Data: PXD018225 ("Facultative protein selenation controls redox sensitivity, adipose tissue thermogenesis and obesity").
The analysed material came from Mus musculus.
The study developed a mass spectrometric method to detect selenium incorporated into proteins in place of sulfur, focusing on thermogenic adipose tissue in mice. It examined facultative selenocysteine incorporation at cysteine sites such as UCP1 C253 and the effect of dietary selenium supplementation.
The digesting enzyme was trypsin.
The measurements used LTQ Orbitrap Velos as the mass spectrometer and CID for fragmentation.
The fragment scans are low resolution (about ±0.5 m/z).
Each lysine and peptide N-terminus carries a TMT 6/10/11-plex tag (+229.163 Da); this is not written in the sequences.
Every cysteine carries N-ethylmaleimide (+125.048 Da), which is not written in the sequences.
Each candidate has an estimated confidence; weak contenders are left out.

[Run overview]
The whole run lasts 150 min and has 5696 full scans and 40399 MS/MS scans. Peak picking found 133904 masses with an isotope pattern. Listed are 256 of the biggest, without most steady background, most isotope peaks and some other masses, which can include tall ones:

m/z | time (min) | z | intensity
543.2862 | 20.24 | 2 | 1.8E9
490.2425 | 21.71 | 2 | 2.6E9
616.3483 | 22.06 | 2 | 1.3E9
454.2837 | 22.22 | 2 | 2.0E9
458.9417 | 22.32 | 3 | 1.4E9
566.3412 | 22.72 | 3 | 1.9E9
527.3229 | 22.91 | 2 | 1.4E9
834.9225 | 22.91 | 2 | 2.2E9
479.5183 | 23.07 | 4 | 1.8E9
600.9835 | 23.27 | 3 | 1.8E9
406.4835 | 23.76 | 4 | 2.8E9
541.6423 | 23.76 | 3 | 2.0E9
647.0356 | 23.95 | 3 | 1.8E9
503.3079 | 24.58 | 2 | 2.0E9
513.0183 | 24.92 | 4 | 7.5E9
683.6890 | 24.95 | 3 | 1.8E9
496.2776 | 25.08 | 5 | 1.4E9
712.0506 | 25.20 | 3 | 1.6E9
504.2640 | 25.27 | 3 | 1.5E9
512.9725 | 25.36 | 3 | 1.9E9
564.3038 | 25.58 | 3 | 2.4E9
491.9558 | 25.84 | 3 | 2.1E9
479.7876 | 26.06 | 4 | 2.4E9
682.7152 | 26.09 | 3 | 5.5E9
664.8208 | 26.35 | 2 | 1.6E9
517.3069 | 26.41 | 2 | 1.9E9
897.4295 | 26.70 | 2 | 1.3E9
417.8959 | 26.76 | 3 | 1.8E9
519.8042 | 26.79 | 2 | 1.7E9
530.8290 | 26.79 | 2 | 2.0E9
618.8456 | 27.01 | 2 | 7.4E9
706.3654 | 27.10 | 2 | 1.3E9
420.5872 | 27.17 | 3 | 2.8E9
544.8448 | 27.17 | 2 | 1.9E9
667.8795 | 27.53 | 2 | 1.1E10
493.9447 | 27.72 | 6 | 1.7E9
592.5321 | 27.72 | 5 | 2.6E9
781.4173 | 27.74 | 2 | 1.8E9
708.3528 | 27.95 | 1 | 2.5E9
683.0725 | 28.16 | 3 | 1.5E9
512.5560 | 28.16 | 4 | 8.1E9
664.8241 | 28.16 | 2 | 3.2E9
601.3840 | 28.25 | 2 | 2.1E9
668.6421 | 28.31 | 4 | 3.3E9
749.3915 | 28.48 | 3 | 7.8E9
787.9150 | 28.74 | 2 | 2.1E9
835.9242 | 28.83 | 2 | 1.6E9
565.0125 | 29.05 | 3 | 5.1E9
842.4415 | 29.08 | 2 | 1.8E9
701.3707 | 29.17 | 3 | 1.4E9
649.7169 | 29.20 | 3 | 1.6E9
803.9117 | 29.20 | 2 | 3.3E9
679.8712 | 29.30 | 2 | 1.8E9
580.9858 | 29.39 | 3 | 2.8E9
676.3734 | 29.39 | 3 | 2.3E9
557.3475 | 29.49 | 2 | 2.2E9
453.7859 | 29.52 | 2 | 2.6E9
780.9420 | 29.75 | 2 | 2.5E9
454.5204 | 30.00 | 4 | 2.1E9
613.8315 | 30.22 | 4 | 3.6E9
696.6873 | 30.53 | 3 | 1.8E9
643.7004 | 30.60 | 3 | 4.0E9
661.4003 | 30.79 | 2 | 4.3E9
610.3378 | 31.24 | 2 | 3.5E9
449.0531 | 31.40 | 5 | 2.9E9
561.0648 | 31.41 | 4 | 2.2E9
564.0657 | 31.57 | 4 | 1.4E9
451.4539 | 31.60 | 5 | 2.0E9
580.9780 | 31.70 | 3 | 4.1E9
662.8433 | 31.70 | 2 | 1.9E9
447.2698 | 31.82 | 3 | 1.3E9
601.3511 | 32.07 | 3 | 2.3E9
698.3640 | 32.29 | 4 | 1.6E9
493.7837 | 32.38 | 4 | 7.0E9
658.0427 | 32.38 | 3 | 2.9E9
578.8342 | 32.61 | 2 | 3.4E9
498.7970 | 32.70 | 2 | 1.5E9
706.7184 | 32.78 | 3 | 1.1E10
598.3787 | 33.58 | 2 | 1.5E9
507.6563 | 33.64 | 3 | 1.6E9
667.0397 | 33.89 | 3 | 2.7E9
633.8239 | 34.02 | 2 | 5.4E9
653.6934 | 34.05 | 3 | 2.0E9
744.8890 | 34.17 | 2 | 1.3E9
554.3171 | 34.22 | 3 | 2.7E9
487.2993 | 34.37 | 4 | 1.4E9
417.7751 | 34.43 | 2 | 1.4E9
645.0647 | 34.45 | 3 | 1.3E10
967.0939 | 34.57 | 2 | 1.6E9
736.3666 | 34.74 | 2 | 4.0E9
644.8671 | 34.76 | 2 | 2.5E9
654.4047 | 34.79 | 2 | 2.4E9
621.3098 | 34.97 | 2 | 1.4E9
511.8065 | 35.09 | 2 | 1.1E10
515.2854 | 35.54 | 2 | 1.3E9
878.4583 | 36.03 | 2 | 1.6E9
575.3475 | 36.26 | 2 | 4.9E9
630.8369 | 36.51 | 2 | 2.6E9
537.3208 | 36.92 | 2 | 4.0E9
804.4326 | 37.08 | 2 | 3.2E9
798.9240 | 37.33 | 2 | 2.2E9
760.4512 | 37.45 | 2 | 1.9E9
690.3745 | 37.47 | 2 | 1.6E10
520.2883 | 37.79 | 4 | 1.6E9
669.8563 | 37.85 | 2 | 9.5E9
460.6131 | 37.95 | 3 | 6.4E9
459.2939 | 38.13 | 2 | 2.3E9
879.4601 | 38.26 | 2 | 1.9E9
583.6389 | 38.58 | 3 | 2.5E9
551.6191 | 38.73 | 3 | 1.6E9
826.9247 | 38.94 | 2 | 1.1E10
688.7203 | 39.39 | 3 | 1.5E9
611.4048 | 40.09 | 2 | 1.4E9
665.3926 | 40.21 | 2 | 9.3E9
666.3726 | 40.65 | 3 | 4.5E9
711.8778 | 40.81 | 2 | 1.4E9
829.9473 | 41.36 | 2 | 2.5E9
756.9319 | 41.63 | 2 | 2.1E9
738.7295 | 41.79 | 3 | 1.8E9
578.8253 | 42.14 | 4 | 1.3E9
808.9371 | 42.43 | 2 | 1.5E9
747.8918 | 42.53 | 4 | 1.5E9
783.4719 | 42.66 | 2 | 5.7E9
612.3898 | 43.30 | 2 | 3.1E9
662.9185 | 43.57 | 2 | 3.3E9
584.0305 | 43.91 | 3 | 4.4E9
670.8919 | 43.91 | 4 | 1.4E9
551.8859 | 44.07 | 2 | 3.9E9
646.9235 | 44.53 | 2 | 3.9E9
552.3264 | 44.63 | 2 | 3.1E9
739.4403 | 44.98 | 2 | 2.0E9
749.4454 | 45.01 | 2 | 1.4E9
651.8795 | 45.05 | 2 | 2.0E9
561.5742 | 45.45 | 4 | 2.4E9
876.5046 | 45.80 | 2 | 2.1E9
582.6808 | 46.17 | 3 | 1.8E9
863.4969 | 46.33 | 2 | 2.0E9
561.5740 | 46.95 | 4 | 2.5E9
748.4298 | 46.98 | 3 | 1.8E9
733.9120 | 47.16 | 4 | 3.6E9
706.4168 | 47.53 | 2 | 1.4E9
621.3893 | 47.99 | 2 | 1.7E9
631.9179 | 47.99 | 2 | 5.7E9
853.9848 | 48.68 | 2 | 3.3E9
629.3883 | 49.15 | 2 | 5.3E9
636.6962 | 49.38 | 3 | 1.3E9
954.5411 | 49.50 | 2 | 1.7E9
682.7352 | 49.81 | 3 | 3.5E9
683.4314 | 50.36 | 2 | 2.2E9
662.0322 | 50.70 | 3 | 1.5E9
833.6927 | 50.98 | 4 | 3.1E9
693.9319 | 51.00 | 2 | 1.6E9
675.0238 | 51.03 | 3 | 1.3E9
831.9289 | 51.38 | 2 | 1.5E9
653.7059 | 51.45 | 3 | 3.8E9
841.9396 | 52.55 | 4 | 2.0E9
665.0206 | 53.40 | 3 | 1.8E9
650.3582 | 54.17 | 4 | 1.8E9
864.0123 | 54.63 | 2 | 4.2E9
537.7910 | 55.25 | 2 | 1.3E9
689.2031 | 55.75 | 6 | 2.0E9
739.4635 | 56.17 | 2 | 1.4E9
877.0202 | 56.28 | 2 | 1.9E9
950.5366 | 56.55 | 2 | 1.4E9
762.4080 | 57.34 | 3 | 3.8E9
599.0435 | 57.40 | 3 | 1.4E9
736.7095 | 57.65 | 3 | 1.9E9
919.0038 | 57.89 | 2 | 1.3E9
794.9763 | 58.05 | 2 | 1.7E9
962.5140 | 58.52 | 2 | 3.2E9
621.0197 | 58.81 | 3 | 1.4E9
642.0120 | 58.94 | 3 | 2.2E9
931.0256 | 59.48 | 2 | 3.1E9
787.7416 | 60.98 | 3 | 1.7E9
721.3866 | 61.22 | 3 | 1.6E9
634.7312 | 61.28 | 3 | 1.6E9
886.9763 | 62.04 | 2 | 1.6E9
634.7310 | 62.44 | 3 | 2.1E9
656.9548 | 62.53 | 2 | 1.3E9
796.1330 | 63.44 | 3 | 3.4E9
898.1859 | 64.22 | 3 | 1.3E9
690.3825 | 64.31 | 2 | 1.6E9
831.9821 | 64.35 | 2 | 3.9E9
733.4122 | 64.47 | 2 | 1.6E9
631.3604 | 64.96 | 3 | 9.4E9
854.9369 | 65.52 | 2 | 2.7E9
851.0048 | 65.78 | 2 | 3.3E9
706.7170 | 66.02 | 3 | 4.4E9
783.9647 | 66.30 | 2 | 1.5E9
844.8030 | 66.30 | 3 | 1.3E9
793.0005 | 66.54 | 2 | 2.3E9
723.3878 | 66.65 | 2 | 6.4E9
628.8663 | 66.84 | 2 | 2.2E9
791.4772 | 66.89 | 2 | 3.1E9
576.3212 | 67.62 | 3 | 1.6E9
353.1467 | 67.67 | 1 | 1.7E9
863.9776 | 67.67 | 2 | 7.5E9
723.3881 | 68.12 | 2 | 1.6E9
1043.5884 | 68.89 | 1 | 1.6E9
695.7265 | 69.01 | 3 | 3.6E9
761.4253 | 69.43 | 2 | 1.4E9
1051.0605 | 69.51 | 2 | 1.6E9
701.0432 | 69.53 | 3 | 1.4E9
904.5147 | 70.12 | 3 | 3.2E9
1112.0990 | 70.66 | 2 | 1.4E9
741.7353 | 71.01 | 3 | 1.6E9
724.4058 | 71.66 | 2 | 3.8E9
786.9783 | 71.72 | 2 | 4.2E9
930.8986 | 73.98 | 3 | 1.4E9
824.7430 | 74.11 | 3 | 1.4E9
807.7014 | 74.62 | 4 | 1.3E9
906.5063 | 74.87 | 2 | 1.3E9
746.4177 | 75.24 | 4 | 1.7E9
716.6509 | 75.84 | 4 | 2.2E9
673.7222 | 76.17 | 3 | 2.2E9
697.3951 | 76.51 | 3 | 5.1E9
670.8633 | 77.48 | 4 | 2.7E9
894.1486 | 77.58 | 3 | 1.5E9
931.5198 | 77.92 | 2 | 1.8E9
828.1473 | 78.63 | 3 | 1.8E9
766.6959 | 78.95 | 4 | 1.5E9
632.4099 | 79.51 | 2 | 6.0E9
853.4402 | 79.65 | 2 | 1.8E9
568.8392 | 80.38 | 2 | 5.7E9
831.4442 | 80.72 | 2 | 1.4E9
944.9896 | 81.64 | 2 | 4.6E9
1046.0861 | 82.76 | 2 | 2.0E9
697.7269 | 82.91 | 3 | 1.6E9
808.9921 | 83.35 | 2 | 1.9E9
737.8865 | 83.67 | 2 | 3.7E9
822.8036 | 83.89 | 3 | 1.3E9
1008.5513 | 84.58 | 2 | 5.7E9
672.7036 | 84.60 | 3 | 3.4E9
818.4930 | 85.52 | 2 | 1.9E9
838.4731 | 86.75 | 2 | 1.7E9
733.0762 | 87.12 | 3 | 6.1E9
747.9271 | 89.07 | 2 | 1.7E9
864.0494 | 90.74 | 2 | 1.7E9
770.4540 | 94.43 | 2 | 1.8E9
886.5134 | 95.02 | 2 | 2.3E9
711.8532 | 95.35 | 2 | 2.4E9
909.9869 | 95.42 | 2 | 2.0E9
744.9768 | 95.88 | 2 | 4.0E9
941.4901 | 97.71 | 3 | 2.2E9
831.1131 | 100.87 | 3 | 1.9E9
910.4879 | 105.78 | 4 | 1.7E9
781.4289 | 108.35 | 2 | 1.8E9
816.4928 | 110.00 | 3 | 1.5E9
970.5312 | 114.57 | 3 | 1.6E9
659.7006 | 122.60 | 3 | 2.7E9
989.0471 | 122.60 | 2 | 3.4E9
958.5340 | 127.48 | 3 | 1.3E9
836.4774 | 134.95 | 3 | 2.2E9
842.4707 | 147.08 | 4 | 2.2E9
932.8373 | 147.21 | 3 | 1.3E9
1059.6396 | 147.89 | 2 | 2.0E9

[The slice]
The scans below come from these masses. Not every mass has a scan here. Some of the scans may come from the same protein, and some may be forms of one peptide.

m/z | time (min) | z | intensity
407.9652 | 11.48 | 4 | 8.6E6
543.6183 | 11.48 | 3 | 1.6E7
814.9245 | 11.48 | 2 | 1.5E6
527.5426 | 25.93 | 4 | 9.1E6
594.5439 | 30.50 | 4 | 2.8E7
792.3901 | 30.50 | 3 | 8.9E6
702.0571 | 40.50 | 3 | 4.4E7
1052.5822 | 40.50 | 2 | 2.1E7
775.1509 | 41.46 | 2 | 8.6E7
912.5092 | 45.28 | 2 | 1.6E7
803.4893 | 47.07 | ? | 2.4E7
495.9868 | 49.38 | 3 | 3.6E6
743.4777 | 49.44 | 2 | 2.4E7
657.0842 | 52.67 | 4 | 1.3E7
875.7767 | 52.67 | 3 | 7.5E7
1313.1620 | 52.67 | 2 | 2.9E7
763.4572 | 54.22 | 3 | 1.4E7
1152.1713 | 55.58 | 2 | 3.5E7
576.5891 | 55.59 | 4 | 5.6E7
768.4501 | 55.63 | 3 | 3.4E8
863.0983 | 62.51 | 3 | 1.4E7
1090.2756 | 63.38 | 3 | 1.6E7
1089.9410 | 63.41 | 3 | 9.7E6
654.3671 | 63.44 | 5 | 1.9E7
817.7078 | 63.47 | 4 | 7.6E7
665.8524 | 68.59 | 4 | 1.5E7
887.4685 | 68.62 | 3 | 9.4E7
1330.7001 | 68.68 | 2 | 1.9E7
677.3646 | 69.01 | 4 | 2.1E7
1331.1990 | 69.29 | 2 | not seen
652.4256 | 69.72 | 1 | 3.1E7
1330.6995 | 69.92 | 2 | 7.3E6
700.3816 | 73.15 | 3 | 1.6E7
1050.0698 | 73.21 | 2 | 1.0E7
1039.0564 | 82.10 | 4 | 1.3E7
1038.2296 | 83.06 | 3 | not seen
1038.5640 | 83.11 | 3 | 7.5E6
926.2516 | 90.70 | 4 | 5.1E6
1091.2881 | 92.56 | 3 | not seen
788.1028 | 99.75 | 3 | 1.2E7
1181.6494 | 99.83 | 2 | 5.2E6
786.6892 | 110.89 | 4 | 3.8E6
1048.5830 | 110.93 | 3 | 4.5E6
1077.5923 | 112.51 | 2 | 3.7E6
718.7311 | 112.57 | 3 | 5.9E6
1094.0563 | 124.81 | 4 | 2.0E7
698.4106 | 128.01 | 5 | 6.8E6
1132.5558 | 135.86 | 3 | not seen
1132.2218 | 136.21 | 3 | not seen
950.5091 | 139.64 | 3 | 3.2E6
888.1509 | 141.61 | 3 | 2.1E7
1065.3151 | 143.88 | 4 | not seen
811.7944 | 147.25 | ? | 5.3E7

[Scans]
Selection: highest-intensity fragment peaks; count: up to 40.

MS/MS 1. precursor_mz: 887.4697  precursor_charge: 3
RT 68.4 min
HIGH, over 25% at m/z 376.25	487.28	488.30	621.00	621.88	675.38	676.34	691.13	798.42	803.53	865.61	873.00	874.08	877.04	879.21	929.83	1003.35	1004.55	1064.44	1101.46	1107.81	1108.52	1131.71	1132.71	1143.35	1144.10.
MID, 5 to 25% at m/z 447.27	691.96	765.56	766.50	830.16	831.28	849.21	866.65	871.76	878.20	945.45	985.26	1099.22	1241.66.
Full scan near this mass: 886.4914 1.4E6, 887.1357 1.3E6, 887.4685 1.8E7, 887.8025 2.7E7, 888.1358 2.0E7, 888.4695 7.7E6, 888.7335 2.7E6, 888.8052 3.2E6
Assignment: ASVPTIQDQASAMQLSQCAK, fairly confident, 90%
Peak identities: 376.25 y1+ | 447.27 y2+ | 675.38 y3+ | 803.53 y4+ | 1003.35 y6+ | 1131.71 y7+ | 487.28 b3+ | 798.42 b6+ | 621.00 b10++ | 765.56 b13++ | 929.83 b16++ | 1107.81 b18++ | 1143.35 b19++ | 691.13 b12-H2O++ | 877.04 b15-H2O++ | 488.30 b3+ M+1

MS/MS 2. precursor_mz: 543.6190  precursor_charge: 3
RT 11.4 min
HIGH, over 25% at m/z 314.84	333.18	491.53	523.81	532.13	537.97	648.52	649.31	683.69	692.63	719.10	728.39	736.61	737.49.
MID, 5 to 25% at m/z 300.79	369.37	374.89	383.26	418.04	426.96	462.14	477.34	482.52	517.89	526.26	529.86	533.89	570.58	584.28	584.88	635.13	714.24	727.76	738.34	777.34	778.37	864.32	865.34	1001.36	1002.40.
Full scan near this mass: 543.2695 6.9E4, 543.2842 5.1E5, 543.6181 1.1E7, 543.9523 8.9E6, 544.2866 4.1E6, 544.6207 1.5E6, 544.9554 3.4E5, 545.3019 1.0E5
Assignment: RLEHSEWESAR, confident, 99%
Peak identities: 333.18 y3+ | 462.14 y4+ | 777.34 y6+ | 864.32 y7+ | 1001.36 y8+ | 314.84 b3++ | 383.26 b4++ | 426.96 b5++ | 491.53 b6++ | 584.28 b7++ | 649.31 b8++ | 692.63 b9++ | 727.76 b10++ | 537.97 prec-H2O+++

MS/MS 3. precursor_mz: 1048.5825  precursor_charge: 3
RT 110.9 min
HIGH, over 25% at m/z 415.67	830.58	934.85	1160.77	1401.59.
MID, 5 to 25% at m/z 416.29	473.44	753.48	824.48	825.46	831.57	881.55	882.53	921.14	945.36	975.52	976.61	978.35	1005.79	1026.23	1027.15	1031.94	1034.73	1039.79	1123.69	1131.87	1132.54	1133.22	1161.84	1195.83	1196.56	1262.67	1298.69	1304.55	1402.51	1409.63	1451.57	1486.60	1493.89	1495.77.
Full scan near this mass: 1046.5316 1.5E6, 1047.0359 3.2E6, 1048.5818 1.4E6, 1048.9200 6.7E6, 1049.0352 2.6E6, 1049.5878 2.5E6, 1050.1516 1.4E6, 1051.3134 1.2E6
Assignment: IPEALAGPPNDFGLFLSDDDPKK, confident, 99%
Peak identities: 830.58 y3+ | 415.67 y3++ | 473.44 y4++ | 1262.67 y7+ | 978.35 y13++ | 1132.54 y16++ | 1160.77 y17++ | 1401.59 y22++ | 934.85 y22+++ | 753.48 b5+ | 824.48 b6+ | 881.55 b7+ | 1304.55 b11+ | 1026.23 y14-H2O++ | 825.46 b6+ M+1 | 831.57 y3+ M+1 | 882.53 b7+ M+1

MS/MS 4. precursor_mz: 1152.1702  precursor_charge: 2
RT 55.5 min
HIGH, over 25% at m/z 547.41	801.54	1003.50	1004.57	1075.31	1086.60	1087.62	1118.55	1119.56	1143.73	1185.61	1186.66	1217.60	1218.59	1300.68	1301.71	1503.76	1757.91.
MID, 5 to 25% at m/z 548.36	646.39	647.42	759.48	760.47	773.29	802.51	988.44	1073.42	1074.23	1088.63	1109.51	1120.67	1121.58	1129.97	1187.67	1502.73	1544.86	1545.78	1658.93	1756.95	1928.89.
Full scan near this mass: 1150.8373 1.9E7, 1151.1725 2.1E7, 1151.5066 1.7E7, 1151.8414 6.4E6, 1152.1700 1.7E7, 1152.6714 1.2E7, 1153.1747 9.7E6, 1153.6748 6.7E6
Assignment: VKDSDDVPMVLVGNK, confident, 99%
Peak identities: 547.41 y3+ | 646.39 y4+ | 759.48 y5+ | 1086.60 y8+ | 1185.61 y9+ | 1300.68 y10+ | 1502.73 y12+ | 988.44 y14++ | 801.54 b3+ | 1003.50 b5+ | 1118.55 b6+ | 1217.60 b7+ | 1544.86 b10+ | 1756.95 b12+ | 548.36 y3+ M+1 | 647.42 y4+ M+1 | 802.51 b3+ M+1 | 1004.57 b5+ M+1 | 1087.62 y8+ M+1 | 1218.59 b7+ M+1

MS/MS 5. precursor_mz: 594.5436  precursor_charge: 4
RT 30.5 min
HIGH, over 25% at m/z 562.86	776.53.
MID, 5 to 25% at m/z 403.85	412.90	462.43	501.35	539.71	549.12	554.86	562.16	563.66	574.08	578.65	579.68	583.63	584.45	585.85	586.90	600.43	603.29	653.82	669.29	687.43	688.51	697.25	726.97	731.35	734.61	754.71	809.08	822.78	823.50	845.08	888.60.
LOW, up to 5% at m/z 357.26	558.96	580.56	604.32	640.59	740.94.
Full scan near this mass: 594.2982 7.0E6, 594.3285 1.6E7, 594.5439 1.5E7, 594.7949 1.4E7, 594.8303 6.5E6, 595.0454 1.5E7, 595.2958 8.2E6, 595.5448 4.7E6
Assignment: SLAVSHVCQCHQGELER, confident, 99%
Peak identities: 603.29 y5+ | 731.35 y6+ | 726.97 y10++ | 776.53 y11++ | 845.08 y12++ | 888.60 y13++ | 501.35 b3+ | 600.43 b4+ | 687.43 b5+ | 412.90 b6++ | 462.43 b7++ | 754.71 b10++ | 734.61 b16+++ | 539.71 y8-H2O++ | 604.32 y5+ M+1

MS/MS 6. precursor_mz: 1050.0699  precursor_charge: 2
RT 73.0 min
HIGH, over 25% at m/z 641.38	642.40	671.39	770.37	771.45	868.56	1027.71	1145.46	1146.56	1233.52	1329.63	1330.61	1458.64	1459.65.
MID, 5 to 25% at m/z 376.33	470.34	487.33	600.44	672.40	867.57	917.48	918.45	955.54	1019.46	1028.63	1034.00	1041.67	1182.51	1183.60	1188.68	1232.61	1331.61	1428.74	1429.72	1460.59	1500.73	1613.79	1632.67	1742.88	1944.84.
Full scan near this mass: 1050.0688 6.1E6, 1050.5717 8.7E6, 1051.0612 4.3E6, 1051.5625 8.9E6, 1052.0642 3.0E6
Assignment: QELAVFCSPEPPAK, confident, 99%
Peak identities: 376.33 y1+ | 641.38 y4+ | 867.57 y6+ | 1182.51 y8+ | 1329.63 y9+ | 1428.74 y10+ | 487.33 b2+ | 600.44 b3+ | 671.39 b4+ | 917.48 b6+ | 1145.46 b7+ | 1232.61 b8+ | 1458.64 b10+ | 470.34 b2-NH3+ | 770.37 y5+ or b5+ | 642.40 y4+ M+1 | 918.45 b6+ M+1 | 1330.61 y9+ M+1 | 1429.72 y10+ M+1

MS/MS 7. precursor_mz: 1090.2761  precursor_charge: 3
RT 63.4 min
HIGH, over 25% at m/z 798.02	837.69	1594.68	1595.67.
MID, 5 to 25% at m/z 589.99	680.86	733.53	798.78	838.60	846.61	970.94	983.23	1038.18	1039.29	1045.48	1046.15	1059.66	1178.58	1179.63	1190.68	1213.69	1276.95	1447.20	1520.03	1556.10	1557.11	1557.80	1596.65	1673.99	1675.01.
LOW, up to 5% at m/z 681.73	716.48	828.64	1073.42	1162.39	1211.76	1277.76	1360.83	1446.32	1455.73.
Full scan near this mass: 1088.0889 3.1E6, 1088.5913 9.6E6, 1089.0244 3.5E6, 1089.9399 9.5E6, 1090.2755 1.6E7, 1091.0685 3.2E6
Assignment: EKPSYDTEADPSEGLMNVLKK picked at isotope +1, confident, 99%
Peak identities: 733.53 y2+ | 846.61 y3+ | 1059.66 y5+ | 1190.68 y6+ | 1360.83 y8+ | 680.86 y8++ | 1673.99 y11+ | 837.69 y11++ | 1276.95 y19++ | 716.48 b2+ | 1178.58 b6+ | 589.99 b6++ | 1594.68 b10+ | 798.02 b10++ | 983.23 b14++ | 1211.76 b18++ | 1446.32 y20-H2O++ | 1179.63 b6+ M+1 | 1595.67 b10+ M+1 | 1675.01 y11+ M+1

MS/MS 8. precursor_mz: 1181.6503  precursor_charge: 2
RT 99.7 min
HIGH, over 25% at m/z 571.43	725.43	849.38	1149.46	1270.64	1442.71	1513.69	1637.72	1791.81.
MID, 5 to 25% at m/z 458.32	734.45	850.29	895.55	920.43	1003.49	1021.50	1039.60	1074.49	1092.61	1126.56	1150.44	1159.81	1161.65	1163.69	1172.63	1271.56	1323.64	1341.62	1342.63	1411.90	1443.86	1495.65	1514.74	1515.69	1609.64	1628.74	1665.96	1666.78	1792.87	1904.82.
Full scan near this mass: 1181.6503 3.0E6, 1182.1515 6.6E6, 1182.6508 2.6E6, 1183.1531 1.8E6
Assignment: DLIYDATASGSGSGLPLLVQR, confident, 99%
Peak identities: 725.43 y6+ | 895.55 y8+ | 1039.60 y10+ | 1126.56 y11+ | 1270.64 y13+ | 1341.62 y14+ | 1442.71 y15+ | 1513.69 y16+ | 1628.74 y17+ | 1791.81 y18+ | 1904.82 y19+ | 458.32 b2+ | 571.43 b3+ | 734.45 b4+ | 849.38 b5+ | 920.43 b6+ | 1021.50 b7+ | 1092.61 b8+ | 1323.64 b11+ | 1637.72 b15+ | 1495.65 y16-H2O+ | 1003.49 b7-H2O+ | 1074.49 b8-H2O+ | 1161.65 b9-H2O+ | 1172.63 prec-H2O++ | 850.29 b5+ M+1 | 1271.56 y13+ M+1 | 1342.63 y14+ M+1 | 1443.86 y15+ M+1 | 1514.74 y16+ M+1 | 1792.87 y18+ M+1

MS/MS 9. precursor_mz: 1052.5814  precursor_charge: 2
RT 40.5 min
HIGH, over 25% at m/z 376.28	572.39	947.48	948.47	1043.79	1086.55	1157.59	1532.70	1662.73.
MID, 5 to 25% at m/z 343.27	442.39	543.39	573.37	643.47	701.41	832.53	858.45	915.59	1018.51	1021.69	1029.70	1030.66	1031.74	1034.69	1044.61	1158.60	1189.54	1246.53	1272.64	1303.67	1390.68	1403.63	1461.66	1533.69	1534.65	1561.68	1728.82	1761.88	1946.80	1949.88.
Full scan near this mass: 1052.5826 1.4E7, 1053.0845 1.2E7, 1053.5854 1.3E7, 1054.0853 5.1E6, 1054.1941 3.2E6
Assignment: LVTGTMDAGNGGSAAPVK, confident, 99%
Peak identities: 376.28 y1+ | 572.39 y3+ | 643.47 y4+ | 858.45 y7+ | 915.59 y8+ | 1029.70 y9+ | 1086.55 y10+ | 1157.59 y11+ | 1272.64 y12+ | 1403.63 y13+ | 1561.68 y15+ | 1662.73 y16+ | 1761.88 y17+ | 343.27 b1+ | 442.39 b2+ | 543.39 b3+ | 701.41 b5+ | 832.53 b6+ | 947.48 b7+ | 1018.51 b8+ | 1189.54 b10+ | 1246.53 b11+ | 1303.67 b12+ | 1390.68 b13+ | 1461.66 b14+ | 1532.70 b15+ | 1728.82 b17+ | 1043.79 prec-H2O++ | 573.37 y3+ M+1 | 948.47 b7+ M+1 | 1158.60 y11+ M+1 | 1533.69 b15+ M+1

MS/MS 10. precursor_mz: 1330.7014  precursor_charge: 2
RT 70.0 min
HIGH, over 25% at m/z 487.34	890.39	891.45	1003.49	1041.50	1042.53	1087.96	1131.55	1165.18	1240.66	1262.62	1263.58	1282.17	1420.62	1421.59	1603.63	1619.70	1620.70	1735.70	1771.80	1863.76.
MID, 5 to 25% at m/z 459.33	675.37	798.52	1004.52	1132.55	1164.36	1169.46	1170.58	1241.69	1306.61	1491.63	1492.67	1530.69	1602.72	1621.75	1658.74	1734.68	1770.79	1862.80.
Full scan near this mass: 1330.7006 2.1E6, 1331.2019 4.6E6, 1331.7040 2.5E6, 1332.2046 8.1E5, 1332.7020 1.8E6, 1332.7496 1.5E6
The same neutral mass as scan 1, at another charge, but 2 min later. Shared peaks include scan 1's b3+, b6+, y3+, y6+ and y7+.
Assignment: ASVPTIQDQASAMQLSQCAK, confident, 99%
Peak identities: 675.37 y3+ | 890.39 y5+ | 1003.49 y6+ | 1131.55 y7+ | 1262.62 y8+ | 1420.62 y10+ | 1491.63 y11+ | 1619.70 y12+ | 1734.68 y13+ | 1862.80 y14+ | 1087.96 y17++ | 487.34 b3+ | 798.52 b6+ | 1041.50 b8+ | 1169.46 b9+ | 1240.66 b10+ | 1770.79 b15+ | 1602.72 y12-NH3+ | 459.33 a3+ | 891.45 y5+ M+1 | 1004.52 y6+ M+1 | 1042.53 b8+ M+1 | 1132.55 y7+ M+1 | 1170.58 b9+ M+1 | 1241.69 b10+ M+1 | 1263.58 y8+ M+1 | 1492.67 y11+ M+1

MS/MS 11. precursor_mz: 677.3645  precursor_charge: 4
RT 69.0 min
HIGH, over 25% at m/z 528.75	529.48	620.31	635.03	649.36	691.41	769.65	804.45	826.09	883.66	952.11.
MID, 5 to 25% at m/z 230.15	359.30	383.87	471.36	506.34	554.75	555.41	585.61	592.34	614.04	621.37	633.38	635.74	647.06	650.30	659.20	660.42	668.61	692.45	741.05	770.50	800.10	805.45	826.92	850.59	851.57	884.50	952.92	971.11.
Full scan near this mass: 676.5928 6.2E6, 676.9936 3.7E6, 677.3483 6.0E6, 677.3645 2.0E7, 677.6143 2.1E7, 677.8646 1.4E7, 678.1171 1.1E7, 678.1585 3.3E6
Assignment: FSQVLHDIGENEGGIDKFSR, fairly confident, 90%
Peak identities: 383.87 y4++ | 741.05 y11++ | 769.65 y12++ | 826.09 y13++ | 883.66 y14++ | 952.11 y15++ | 635.03 y15+++ | 592.34 b3+ | 691.41 b4+ | 804.45 b5+ | 471.36 b6++ | 528.75 b7++ | 585.61 b8++ | 614.04 b9++ | 800.10 b12++ | 971.11 b16++ | 692.45 b4+ M+1 | 805.45 b5+ M+1

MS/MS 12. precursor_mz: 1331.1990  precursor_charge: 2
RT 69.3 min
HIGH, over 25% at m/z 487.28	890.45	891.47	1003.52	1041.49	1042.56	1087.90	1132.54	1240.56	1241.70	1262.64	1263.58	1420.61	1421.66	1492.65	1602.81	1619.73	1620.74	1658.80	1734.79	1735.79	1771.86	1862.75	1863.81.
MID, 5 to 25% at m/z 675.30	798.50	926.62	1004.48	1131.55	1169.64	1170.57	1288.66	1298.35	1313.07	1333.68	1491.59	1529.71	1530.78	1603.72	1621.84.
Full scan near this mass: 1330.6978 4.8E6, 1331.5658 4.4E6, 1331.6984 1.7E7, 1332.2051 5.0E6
Assignment: ASVPTIQDQASAMQLSQCAK picked at isotope +1, tentative, 45%; alternatively ASVPTIQDQ[+0.9840]ASAMQLSQCAK, tentative, 45%
Peak identities (top candidate): 675.30 y3+ | 890.45 y5+ | 1003.52 y6+ | 1131.55 y7+ | 1262.64 y8+ | 1333.68 y9+ | 1420.61 y10+ | 1491.59 y11+ | 1619.73 y12+ | 1734.79 y13+ | 1862.75 y14+ | 1087.90 y17++ | 487.28 b3+ | 798.50 b6+ | 926.62 b7+ | 1041.49 b8+ | 1169.64 b9+ | 1240.56 b10+ | 1529.71 b13+ | 891.47 y5+ M+1 | 1004.48 y6+ M+1 | 1042.56 b8+ M+1 | 1241.70 b10+ M+1 | 1263.58 y8+ M+1 | 1492.65 y11+ M+1 | 1530.78 b13+ M+1 | 1863.81 y14+ M+1

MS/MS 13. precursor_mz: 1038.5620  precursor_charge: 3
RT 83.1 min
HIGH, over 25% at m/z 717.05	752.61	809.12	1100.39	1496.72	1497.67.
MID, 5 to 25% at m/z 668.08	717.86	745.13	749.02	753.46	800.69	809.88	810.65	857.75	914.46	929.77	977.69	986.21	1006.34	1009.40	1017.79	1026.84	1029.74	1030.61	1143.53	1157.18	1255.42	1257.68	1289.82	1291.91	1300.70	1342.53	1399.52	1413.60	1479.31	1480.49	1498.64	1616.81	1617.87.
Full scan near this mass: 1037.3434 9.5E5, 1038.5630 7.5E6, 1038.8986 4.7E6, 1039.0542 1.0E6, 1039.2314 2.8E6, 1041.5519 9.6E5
Assignment: SNQGRPYTLSVALPGSILDNAQSPELR picked at isotope +1, fairly confident, 85%
Peak identities: 914.46 y8+ | 1255.42 y11+ | 1342.53 y12+ | 1399.52 y13+ | 1496.72 y14+ | 749.02 y14++ | 717.05 b11++ | 752.61 b12++ | 1616.81 b13+ | 809.12 b13++ | 857.75 b14++ | 929.77 b16++ | 986.21 b17++ | 1100.39 b19++ | 1157.18 b20++ | 1413.60 b25++ | 1617.87 b13+ M+1

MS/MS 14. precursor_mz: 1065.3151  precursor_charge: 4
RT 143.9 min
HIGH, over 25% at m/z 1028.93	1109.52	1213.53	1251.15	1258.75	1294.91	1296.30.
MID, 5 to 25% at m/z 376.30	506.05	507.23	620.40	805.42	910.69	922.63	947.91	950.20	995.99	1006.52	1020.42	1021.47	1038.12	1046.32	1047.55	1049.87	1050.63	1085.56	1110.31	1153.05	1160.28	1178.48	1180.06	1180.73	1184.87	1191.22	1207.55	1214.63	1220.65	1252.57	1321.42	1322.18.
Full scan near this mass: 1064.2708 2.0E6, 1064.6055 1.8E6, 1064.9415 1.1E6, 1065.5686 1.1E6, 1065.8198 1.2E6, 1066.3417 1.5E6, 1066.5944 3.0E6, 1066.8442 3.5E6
Assignment: LISSLQAQLDQSEQASQLDKSSAEMEDFVLMK picked at isotope +1, tentative, 55%
Peak identities: 376.30 y1+ | 507.23 y2+ | 620.40 y3+ | 1028.93 b17++ | 1085.56 b18++ | 1322.18 b20++

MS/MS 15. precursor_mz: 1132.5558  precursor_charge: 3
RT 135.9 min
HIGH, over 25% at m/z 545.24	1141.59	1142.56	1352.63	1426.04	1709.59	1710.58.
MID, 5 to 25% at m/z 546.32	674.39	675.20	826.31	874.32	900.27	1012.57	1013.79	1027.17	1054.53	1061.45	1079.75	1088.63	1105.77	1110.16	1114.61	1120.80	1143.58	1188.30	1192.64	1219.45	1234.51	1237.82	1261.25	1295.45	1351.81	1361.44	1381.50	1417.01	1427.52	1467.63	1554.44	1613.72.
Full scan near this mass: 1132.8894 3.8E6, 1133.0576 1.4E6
Assignment: IELLQDAEPLDFNAETFTDESLEPESGR picked at isotope +1, fairly confident, 90%
Peak identities: 545.24 y5+ | 674.39 y6+ | 874.32 y8+ | 1219.45 y11+ | 1467.63 y13+ | 826.31 b5+ | 1012.57 b7+ | 1141.59 b8+ | 1351.81 b10+ | 1613.72 b12+ | 900.27 b14++ | 1088.63 b17++ | 1261.25 b20++ | 1361.44 b22++ | 1426.04 b23++ | 1352.63 b22-H2O++ | 546.32 y5+ M+1 | 675.20 y6+ M+1 | 1142.56 b8+ M+1

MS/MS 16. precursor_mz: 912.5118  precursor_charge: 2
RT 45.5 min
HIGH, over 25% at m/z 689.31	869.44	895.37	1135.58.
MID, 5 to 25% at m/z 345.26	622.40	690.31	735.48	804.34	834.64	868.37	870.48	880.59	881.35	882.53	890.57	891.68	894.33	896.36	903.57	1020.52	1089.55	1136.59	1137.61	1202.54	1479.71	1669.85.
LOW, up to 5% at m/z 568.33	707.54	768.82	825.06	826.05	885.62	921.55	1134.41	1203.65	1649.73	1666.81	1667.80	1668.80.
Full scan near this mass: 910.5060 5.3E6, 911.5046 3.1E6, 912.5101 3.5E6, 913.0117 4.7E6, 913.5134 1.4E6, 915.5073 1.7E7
Assignment: no reliable match

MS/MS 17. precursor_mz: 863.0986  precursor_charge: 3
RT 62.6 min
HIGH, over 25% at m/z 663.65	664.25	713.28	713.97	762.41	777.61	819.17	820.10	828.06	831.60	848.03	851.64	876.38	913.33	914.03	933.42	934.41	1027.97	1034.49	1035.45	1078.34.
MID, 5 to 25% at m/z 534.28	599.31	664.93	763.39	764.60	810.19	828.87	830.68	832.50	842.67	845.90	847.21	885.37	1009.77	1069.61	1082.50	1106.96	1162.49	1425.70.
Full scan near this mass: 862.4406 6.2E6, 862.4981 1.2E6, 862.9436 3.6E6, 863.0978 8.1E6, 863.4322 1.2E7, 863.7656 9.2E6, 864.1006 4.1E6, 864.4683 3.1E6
Assignment: HGCAFLVDEVQTGGGCTGK, confident, 99%
Peak identities: 534.28 y3+ | 762.41 y4+ | 876.38 y6+ | 933.42 y7+ | 1034.49 y8+ | 1162.49 y9+ | 599.31 b8++ | 664.25 b9++ | 1425.70 b10+ | 713.28 b10++ | 777.61 b11++ | 828.06 b12++ | 885.37 b14++ | 913.33 b15++ | 1078.34 b17++ | 1106.96 b18++ | 1082.50 b7+ or y17++ | 763.39 y4+ M+1 | 934.41 y7+ M+1 | 1035.45 y8+ M+1

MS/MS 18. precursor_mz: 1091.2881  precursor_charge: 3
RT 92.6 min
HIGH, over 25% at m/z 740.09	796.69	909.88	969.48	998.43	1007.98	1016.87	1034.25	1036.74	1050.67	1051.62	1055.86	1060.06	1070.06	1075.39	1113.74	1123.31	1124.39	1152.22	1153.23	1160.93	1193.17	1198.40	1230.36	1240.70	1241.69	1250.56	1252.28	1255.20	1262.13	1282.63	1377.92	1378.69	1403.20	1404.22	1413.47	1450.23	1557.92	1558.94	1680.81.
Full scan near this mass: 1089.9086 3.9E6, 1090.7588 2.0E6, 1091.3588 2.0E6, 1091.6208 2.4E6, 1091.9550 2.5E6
Assignment: FKKEEEIPETISFEMLDAAK, fairly confident, 90%
Peak identities: 1240.70 y9+ | 1680.81 y13+ | 740.09 b6++ | 796.69 b7++ | 1016.87 b11++ | 1060.06 b12++ | 1198.40 b14++ | 1377.92 b17++ | 1413.47 b18++

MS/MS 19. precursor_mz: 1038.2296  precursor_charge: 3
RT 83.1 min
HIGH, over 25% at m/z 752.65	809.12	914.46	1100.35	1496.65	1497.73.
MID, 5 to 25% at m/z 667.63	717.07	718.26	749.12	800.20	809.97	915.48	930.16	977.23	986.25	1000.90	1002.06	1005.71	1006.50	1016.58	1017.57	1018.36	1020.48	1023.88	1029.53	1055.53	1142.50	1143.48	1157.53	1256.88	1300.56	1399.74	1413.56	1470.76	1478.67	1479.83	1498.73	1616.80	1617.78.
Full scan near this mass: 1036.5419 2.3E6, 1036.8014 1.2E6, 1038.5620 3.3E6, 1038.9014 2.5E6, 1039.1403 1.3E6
Assignment: SNQGRPYTLSVALPGSILDNAQSPELR, fairly confident, 90%
Peak identities: 914.46 y8+ | 1029.53 y9+ | 1142.50 y10+ | 1399.74 y13+ | 1496.65 y14+ | 749.12 y14++ | 667.63 b10++ | 717.07 b11++ | 752.65 b12++ | 1616.80 b13+ | 809.12 b13++ | 986.25 b17++ | 1100.35 b19++ | 1157.53 b20++ | 1256.88 b22++ | 1300.56 b23++ | 1413.56 b25++ | 977.23 b17-H2O++ | 800.20 y7+ or b13-H2O++ | 915.48 y8+ M+1 | 1143.48 y10+ M+1 | 1497.73 y14+ M+1

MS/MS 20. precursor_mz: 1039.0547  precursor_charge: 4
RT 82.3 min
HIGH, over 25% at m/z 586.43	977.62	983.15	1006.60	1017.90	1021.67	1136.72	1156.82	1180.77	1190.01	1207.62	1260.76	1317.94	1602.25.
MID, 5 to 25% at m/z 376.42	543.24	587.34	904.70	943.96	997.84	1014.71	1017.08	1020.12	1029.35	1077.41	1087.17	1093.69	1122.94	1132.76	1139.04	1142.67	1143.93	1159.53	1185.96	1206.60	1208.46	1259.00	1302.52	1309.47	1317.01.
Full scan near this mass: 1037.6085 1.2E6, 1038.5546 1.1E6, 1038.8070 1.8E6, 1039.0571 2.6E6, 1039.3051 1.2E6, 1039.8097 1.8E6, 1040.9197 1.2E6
Assignment: no reliable match

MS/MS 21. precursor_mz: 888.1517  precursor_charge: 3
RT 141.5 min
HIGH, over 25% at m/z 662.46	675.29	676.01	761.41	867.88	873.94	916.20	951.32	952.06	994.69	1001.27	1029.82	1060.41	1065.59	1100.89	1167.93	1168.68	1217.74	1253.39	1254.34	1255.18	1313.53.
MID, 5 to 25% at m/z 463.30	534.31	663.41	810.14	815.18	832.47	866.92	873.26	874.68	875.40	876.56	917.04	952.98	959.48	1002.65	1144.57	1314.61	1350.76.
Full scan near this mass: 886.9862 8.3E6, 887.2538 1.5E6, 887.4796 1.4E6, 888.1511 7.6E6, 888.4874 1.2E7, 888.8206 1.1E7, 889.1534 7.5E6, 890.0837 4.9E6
Assignment: VSQMAQYFEPLTLAAVGAASK plus a sodium ion in place of a proton (+21.982 Da), site not determined, fairly confident, 90%
Peak identities: 463.30 y2+ | 534.31 y3+ | 662.46 y5+ | 761.41 y6+ | 832.47 y7+ | 959.48 y16++ | 994.69 y17++ | 1060.41 y18++ | 1167.93 y20++ | 675.29 b4+ | 916.20 b14++ | 951.32 b15++ | 1001.27 b16++ | 1029.82 b17++ | 1100.89 b19++ | 1144.57 b20++ | 663.41 y5+ M+1

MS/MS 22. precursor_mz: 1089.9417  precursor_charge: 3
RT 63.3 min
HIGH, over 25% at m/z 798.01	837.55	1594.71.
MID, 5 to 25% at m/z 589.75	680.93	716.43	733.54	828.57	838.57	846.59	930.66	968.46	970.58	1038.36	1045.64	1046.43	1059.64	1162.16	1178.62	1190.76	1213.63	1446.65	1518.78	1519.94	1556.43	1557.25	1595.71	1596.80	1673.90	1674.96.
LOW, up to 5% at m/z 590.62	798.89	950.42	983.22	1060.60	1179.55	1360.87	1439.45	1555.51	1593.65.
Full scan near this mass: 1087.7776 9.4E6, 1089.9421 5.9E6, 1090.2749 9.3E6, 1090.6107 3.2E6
Assignment: EKPSYDTEADPSEGLMNVLKK, confident, 99%
Peak identities: 733.54 y2+ | 846.59 y3+ | 1059.64 y5+ | 1190.76 y6+ | 1360.87 y8+ | 680.93 y8++ | 1673.90 y11+ | 837.55 y11++ | 930.66 y13++ | 970.58 y20+++ | 1178.62 b6+ | 589.75 b6++ | 1594.71 b10+ | 798.01 b10++ | 983.22 b14++ | 1162.16 b17++ | 1045.64 y15++ or b5-H2O+ | 1060.60 y5+ M+1 | 1179.55 b6+ M+1 | 1595.71 b10+ M+1 | 1674.96 y11+ M+1

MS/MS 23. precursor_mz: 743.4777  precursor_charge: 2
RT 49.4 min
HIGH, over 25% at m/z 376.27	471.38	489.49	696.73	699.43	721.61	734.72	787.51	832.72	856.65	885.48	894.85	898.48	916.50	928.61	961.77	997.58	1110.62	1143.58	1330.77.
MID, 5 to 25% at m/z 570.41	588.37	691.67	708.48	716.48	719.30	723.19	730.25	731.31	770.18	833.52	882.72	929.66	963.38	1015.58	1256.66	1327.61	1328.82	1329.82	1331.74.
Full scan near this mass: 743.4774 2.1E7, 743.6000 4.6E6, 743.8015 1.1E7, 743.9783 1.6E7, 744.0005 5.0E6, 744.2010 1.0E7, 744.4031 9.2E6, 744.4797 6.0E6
Assignment: LQVEAQVLK, confident, 99%
Peak identities: 376.27 y1+ | 489.49 y2+ | 588.37 y3+ | 716.48 y4+ | 787.51 y5+ | 916.50 y6+ | 1015.58 y7+ | 1143.58 y8+ | 570.41 b3+ | 699.43 b4+ | 898.48 b6+ | 997.58 b7+ | 1110.62 b8+ | 471.38 b2+ or y2-H2O+ | 734.72 prec-H2O++

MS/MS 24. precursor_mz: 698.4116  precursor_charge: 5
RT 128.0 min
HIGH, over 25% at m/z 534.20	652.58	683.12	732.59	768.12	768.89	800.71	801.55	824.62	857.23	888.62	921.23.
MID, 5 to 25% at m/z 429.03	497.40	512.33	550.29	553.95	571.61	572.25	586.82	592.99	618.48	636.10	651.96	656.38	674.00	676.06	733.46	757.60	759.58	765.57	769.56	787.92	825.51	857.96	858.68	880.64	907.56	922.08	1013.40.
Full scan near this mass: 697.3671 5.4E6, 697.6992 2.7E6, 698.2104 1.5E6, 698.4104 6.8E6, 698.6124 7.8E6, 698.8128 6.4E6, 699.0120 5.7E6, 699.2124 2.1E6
Assignment: IISLLSGKEEAIQLAVEELHQQHSK, confident, 99%
Peak identities: 497.40 y6++ | 553.95 y7++ | 618.48 y8++ | 683.12 y9++ | 732.59 y10++ | 768.12 y11++ | 824.62 y12++ | 550.29 y12+++ | 888.62 y13++ | 592.99 y13+++ | 656.38 b4+ | 769.56 b5+ | 636.10 b8++ | 800.71 b11++ | 857.23 b12++ | 921.23 b13++ | 1013.40 b15++ | 429.03 y5++ or b6++

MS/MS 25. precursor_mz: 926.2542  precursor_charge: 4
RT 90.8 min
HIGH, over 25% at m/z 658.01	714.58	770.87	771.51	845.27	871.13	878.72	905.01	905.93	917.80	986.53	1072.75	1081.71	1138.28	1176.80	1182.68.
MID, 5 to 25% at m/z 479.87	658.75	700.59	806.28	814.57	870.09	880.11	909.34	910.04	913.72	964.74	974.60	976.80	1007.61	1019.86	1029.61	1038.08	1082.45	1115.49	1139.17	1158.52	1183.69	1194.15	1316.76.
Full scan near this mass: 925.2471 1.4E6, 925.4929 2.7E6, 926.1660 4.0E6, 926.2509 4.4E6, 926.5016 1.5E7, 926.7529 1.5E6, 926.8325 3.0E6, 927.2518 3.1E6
Assignment: EIKELENLLSQEEEENVALEEENKR, fairly confident, 90%
Peak identities: 1316.76 y9+ | 845.27 y12++ | 909.34 y13++ | 1038.08 y15++ | 1081.71 y16++ | 1138.28 y17++ | 1115.49 y24+++ | 479.87 b4++ | 658.01 b7++ | 714.58 b8++ | 770.87 b9++ | 814.57 b10++ | 878.72 b11++ | 1007.61 b13++ | 1176.80 b24+++ | 1182.68 b6-H2O+ | 1183.69 b6-H2O+ M+1

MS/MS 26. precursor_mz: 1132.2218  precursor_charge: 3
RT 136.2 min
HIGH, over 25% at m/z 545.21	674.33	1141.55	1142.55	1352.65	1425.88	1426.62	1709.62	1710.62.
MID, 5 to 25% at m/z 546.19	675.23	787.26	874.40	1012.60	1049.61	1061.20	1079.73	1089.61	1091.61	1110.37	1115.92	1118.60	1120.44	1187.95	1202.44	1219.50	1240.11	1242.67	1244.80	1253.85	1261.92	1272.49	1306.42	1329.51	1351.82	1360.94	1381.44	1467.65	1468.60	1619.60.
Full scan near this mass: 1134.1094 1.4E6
Assignment: IELLQDAEPLDFNAETFTDESLEPESGR, fairly confident, 90%
Peak identities: 545.21 y5+ | 674.33 y6+ | 787.26 y7+ | 874.40 y8+ | 1219.50 y11+ | 1467.65 y13+ | 1012.60 b7+ | 1141.55 b8+ | 1351.82 b10+ | 1425.88 b23++ | 1202.44 y11-NH3+ | 1079.73 b17-H2O++ | 1352.65 b22-H2O++ | 1118.60 y10+ or y20-H2O++ | 546.19 y5+ M+1 | 675.23 y6+ M+1 | 1142.55 b8+ M+1 | 1468.60 y13+ M+1

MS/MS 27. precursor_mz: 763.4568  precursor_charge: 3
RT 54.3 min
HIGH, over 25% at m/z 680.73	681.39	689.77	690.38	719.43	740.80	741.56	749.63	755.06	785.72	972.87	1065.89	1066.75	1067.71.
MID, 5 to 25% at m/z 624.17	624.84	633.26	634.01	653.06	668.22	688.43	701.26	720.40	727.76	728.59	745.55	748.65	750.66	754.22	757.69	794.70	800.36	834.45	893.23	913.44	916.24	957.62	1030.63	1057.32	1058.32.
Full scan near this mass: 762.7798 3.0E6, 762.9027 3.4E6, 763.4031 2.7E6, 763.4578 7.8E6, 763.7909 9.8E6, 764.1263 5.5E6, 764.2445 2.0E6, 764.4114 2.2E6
Assignment: DLNEVIAIKDSQQK, confident, 99%
Peak identities: 719.43 y4+ | 834.45 y5+ | 653.06 y7++ | 688.43 y8++ | 794.70 y10++ | 916.24 y12++ | 972.87 y13++ | 701.26 b4+ | 800.36 b5+ | 913.44 b6+ | 785.72 b10++ | 893.23 b12++ | 757.69 prec-H2O+++ | 720.40 y4+ M+1

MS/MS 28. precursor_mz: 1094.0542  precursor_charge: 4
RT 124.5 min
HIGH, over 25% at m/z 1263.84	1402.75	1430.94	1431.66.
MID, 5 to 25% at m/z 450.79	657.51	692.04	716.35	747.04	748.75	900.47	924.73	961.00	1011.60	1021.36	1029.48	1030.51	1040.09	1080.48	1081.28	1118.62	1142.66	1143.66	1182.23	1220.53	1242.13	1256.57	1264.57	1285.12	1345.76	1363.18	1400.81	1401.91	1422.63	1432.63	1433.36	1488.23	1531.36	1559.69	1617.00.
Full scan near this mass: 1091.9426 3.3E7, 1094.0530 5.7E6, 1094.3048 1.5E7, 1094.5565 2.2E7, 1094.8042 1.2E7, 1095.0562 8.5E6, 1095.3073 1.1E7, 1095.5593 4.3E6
Assignment: LMNQLAELNGSIGNYYQDVTDAQIKNEQLESEMR, fairly confident, 90%
Peak identities: 1021.36 y8+ | 747.04 y10++ | 1182.23 y18++ | 1263.84 y19++ | 1430.94 y22++ | 1559.69 y25++ | 1040.09 y25+++ | 716.35 b4+ | 900.47 b6+ | 450.79 b6++ | 1029.48 b7+ | 1142.66 b8+ | 1256.57 b9+ | 657.51 b10++ | 1400.81 b11+ | 1285.12 b21++ | 1401.91 b11+ M+1

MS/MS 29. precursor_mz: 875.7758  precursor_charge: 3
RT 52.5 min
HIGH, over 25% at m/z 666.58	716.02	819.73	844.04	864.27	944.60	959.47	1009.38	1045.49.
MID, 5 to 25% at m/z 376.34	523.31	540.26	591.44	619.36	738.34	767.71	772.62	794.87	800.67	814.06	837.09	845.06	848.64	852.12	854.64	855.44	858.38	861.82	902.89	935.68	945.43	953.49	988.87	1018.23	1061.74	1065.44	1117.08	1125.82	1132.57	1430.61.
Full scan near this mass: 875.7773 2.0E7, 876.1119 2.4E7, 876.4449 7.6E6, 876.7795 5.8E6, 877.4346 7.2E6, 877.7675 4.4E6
Assignment: SDSSPEENGQAVLENTFSQK, fairly confident, 90%
Peak identities: 376.34 y1+ | 591.44 y3+ | 738.34 y4+ | 953.49 y6+ | 1132.57 b9+ | 666.58 b11++ | 1430.61 b12+ | 716.02 b12++ | 772.62 b13++ | 837.09 b14++ | 944.60 b16++ | 1018.23 b17++ | 1061.74 b18++ | 1125.82 b19++ | 1065.44 y7-NH3+ | 935.68 b16-H2O++ or y6-H2O+

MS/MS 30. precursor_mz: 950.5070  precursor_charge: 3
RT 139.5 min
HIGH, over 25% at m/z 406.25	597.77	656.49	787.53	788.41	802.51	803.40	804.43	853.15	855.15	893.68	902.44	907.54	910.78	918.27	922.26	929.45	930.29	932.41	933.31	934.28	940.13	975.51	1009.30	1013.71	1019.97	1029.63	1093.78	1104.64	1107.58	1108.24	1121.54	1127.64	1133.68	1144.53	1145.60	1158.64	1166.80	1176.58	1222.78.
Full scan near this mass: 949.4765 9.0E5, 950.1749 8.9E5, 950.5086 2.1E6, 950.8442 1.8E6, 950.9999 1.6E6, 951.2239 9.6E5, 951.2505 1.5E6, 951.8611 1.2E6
Assignment: TLVADTPLTAVDFMPDGATLAIGSSR picked at isotope +1, tentative, 60%
Peak identities: 406.25 y4+ | 932.41 y10+ | 1144.53 y12+ | 787.53 b13++ | 853.15 b14++ | 933.31 y10+ M+1 | 1145.60 y12+ M+1

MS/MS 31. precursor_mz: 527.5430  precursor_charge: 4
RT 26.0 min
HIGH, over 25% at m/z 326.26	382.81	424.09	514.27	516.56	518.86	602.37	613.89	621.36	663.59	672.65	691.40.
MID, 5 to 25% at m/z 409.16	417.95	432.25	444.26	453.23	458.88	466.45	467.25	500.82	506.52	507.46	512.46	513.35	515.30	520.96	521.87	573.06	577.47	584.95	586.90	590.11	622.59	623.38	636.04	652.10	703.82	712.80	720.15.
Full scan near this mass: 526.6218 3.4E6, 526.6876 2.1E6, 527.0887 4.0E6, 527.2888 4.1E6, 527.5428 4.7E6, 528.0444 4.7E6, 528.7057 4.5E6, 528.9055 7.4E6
Assignment: FHHLVPAHTFTNISTR, fairly confident, 95%
Peak identities: 691.40 y6+ | 672.65 y12++ | 514.27 b2+ | 326.26 b3++ | 382.81 b4++ | 432.25 b5++ | 516.56 b7++ | 584.95 b8++ | 515.30 b2+ M+1

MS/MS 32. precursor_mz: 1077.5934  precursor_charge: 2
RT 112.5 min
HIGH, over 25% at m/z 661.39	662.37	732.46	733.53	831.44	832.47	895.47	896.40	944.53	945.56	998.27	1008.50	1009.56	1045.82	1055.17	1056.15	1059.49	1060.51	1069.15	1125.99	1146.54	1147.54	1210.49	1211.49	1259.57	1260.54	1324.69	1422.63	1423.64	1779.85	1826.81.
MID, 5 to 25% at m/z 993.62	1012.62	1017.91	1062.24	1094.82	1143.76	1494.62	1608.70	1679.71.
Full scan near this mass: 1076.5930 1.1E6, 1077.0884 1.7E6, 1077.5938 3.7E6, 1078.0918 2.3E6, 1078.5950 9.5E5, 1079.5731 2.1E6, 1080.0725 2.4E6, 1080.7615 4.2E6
Assignment: VFANAYLSDLGGCIK, confident, 99%
Peak identities: 831.44 y5+ | 944.53 y6+ | 1059.49 y7+ | 1146.54 y8+ | 1259.57 y9+ | 1422.63 y10+ | 661.39 b4+ | 732.46 b5+ | 895.47 b6+ | 1008.50 b7+ | 1210.49 b9+ | 896.40 b6+ M+1 | 1260.54 y9+ M+1

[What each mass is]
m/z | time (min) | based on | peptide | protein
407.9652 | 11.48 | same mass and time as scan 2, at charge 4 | RLEHSEWESAR | Golgb1
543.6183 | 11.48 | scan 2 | RLEHSEWESAR | Golgb1
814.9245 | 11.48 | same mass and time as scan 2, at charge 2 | RLEHSEWESAR | Golgb1
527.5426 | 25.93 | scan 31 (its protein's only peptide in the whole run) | FHHLVPAHTFTNISTR | Eepd1 (rests on one peptide)
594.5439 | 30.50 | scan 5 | SLAVSHVCQCHQGELER | Golgb1
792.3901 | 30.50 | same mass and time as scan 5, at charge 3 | SLAVSHVCQCHQGELER | Golgb1
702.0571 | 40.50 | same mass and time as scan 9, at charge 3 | LVTGTMDAGNGGSAAPVK | Golgb1
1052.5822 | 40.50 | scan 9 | LVTGTMDAGNGGSAAPVK | Golgb1
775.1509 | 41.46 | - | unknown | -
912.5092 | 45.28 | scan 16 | unknown | -
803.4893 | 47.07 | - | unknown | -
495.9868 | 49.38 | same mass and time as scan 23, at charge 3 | LQVEAQVLK | Golgb1
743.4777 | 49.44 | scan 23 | LQVEAQVLK | Golgb1
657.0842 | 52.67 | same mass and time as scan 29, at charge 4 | SDSSPEENGQAVLENTFSQK | Golgb1
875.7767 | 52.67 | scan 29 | SDSSPEENGQAVLENTFSQK | Golgb1
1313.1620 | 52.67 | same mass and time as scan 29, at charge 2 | SDSSPEENGQAVLENTFSQK | Golgb1
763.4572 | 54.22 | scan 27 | DLNEVIAIKDSQQK | Golgb1
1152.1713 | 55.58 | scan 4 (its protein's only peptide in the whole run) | VKDSDDVPMVLVGNK | Hras (or a close relative) (rests on one peptide)
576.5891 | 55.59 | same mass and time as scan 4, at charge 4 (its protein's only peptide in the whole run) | VKDSDDVPMVLVGNK | Hras (or a close relative) (rests on one peptide)
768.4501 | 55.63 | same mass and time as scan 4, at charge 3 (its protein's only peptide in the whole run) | VKDSDDVPMVLVGNK | Hras (or a close relative) (rests on one peptide)
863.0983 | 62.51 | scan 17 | HGCAFLVDEVQTGGGCTGK | Abat
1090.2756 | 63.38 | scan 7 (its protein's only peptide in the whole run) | EKPSYDTEADPSEGLMNVLKK picked at isotope +1 | Cacybp (rests on one peptide)
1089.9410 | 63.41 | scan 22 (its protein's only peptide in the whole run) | EKPSYDTEADPSEGLMNVLKK | Cacybp (rests on one peptide)
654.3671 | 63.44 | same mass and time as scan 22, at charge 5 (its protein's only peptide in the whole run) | EKPSYDTEADPSEGLMNVLKK | Cacybp (rests on one peptide)
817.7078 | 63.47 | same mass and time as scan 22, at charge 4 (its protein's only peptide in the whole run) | EKPSYDTEADPSEGLMNVLKK | Cacybp (rests on one peptide)
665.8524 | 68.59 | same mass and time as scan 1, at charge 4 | ASVPTIQDQASAMQLSQCAK | Tln1
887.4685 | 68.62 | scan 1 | ASVPTIQDQASAMQLSQCAK | Tln1
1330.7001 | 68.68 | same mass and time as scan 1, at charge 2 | ASVPTIQDQASAMQLSQCAK | Tln1
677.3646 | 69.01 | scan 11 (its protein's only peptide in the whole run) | FSQVLHDIGENEGGIDKFSR | Gbe1 (rests on one peptide)
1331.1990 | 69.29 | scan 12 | ASVPTIQDQASAMQLSQCAK picked at isotope +1 (uncertain) | Tln1
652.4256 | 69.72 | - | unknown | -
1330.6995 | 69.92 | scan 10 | ASVPTIQDQASAMQLSQCAK | Tln1
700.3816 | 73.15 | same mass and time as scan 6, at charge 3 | QELAVFCSPEPPAK | Tln1
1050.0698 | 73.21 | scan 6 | QELAVFCSPEPPAK | Tln1
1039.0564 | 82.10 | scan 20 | unknown | -
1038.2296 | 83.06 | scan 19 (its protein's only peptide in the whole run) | SNQGRPYTLSVALPGSILDNAQSPELR | Spout1 (rests on one peptide)
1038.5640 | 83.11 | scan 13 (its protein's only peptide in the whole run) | SNQGRPYTLSVALPGSILDNAQSPELR picked at isotope +1 | Spout1 (rests on one peptide)
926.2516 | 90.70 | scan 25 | EIKELENLLSQEEEENVALEEENKR | Golgb1
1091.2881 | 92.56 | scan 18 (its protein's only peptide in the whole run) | FKKEEEIPETISFEMLDAAK | Fam162a (rests on one peptide)
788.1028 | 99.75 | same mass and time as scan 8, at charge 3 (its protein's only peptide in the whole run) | DLIYDATASGSGSGLPLLVQR | Acvr1c (rests on one peptide)
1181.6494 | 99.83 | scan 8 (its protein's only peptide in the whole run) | DLIYDATASGSGSGLPLLVQR | Acvr1c (rests on one peptide)
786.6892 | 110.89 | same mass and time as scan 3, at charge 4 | IPEALAGPPNDFGLFLSDDDPKK | Tln1
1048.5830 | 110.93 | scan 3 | IPEALAGPPNDFGLFLSDDDPKK | Tln1
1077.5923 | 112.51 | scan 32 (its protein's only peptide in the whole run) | VFANAYLSDLGGCIK | Aldh1a1 (rests on one peptide)
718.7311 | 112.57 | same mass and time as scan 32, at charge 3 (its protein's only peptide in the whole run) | VFANAYLSDLGGCIK | Aldh1a1 (rests on one peptide)
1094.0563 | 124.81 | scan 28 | LMNQLAELNGSIGNYYQDVTDAQIKNEQLESEMR | Golgb1
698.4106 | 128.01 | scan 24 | IISLLSGKEEAIQLAVEELHQQHSK | Golgb1
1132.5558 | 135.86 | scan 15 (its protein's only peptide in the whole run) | IELLQDAEPLDFNAETFTDESLEPESGR picked at isotope +1 | Lmbrd2 (rests on one peptide)
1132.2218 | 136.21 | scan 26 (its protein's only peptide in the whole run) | IELLQDAEPLDFNAETFTDESLEPESGR | Lmbrd2 (rests on one peptide)
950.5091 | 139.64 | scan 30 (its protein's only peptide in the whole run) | TLVADTPLTAVDFMPDGATLAIGSSR picked at isotope +1 (uncertain) | Nedd1, if the peptide is right (rests on one peptide)
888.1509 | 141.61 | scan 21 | VSQMAQYFEPLTLAAVGAASK + a sodium ion in place of a proton (+21.982 Da) (site open) | Tln1
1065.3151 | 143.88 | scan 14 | LISSLQAQLDQSEQASQLDKSSAEMEDFVLMK picked at isotope +1 (uncertain) | Golgb1, if the peptide is right
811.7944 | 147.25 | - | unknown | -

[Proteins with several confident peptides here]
- Scans 1, 3, 6, 10, 12 and 21: 4 peptides of Talin-1 (Tln1, P26039). These scans cover residues 36-58, 1006-1025, 1731-1751 and 2155-2168 of its 2541 residues.
- Scans 2, 5, 9, 23, 24, 25, 27, 28 and 29: 9 peptides of Golgb1 protein (Golgb1, B2RWW2). These scans cover residues 546-565, 673-689, 1119-1136, 1749-1757, 1914-1947, 2372-2421, 2527-2540 and 3159-3169 of its 3238 residues. Scan 14 may belong here too.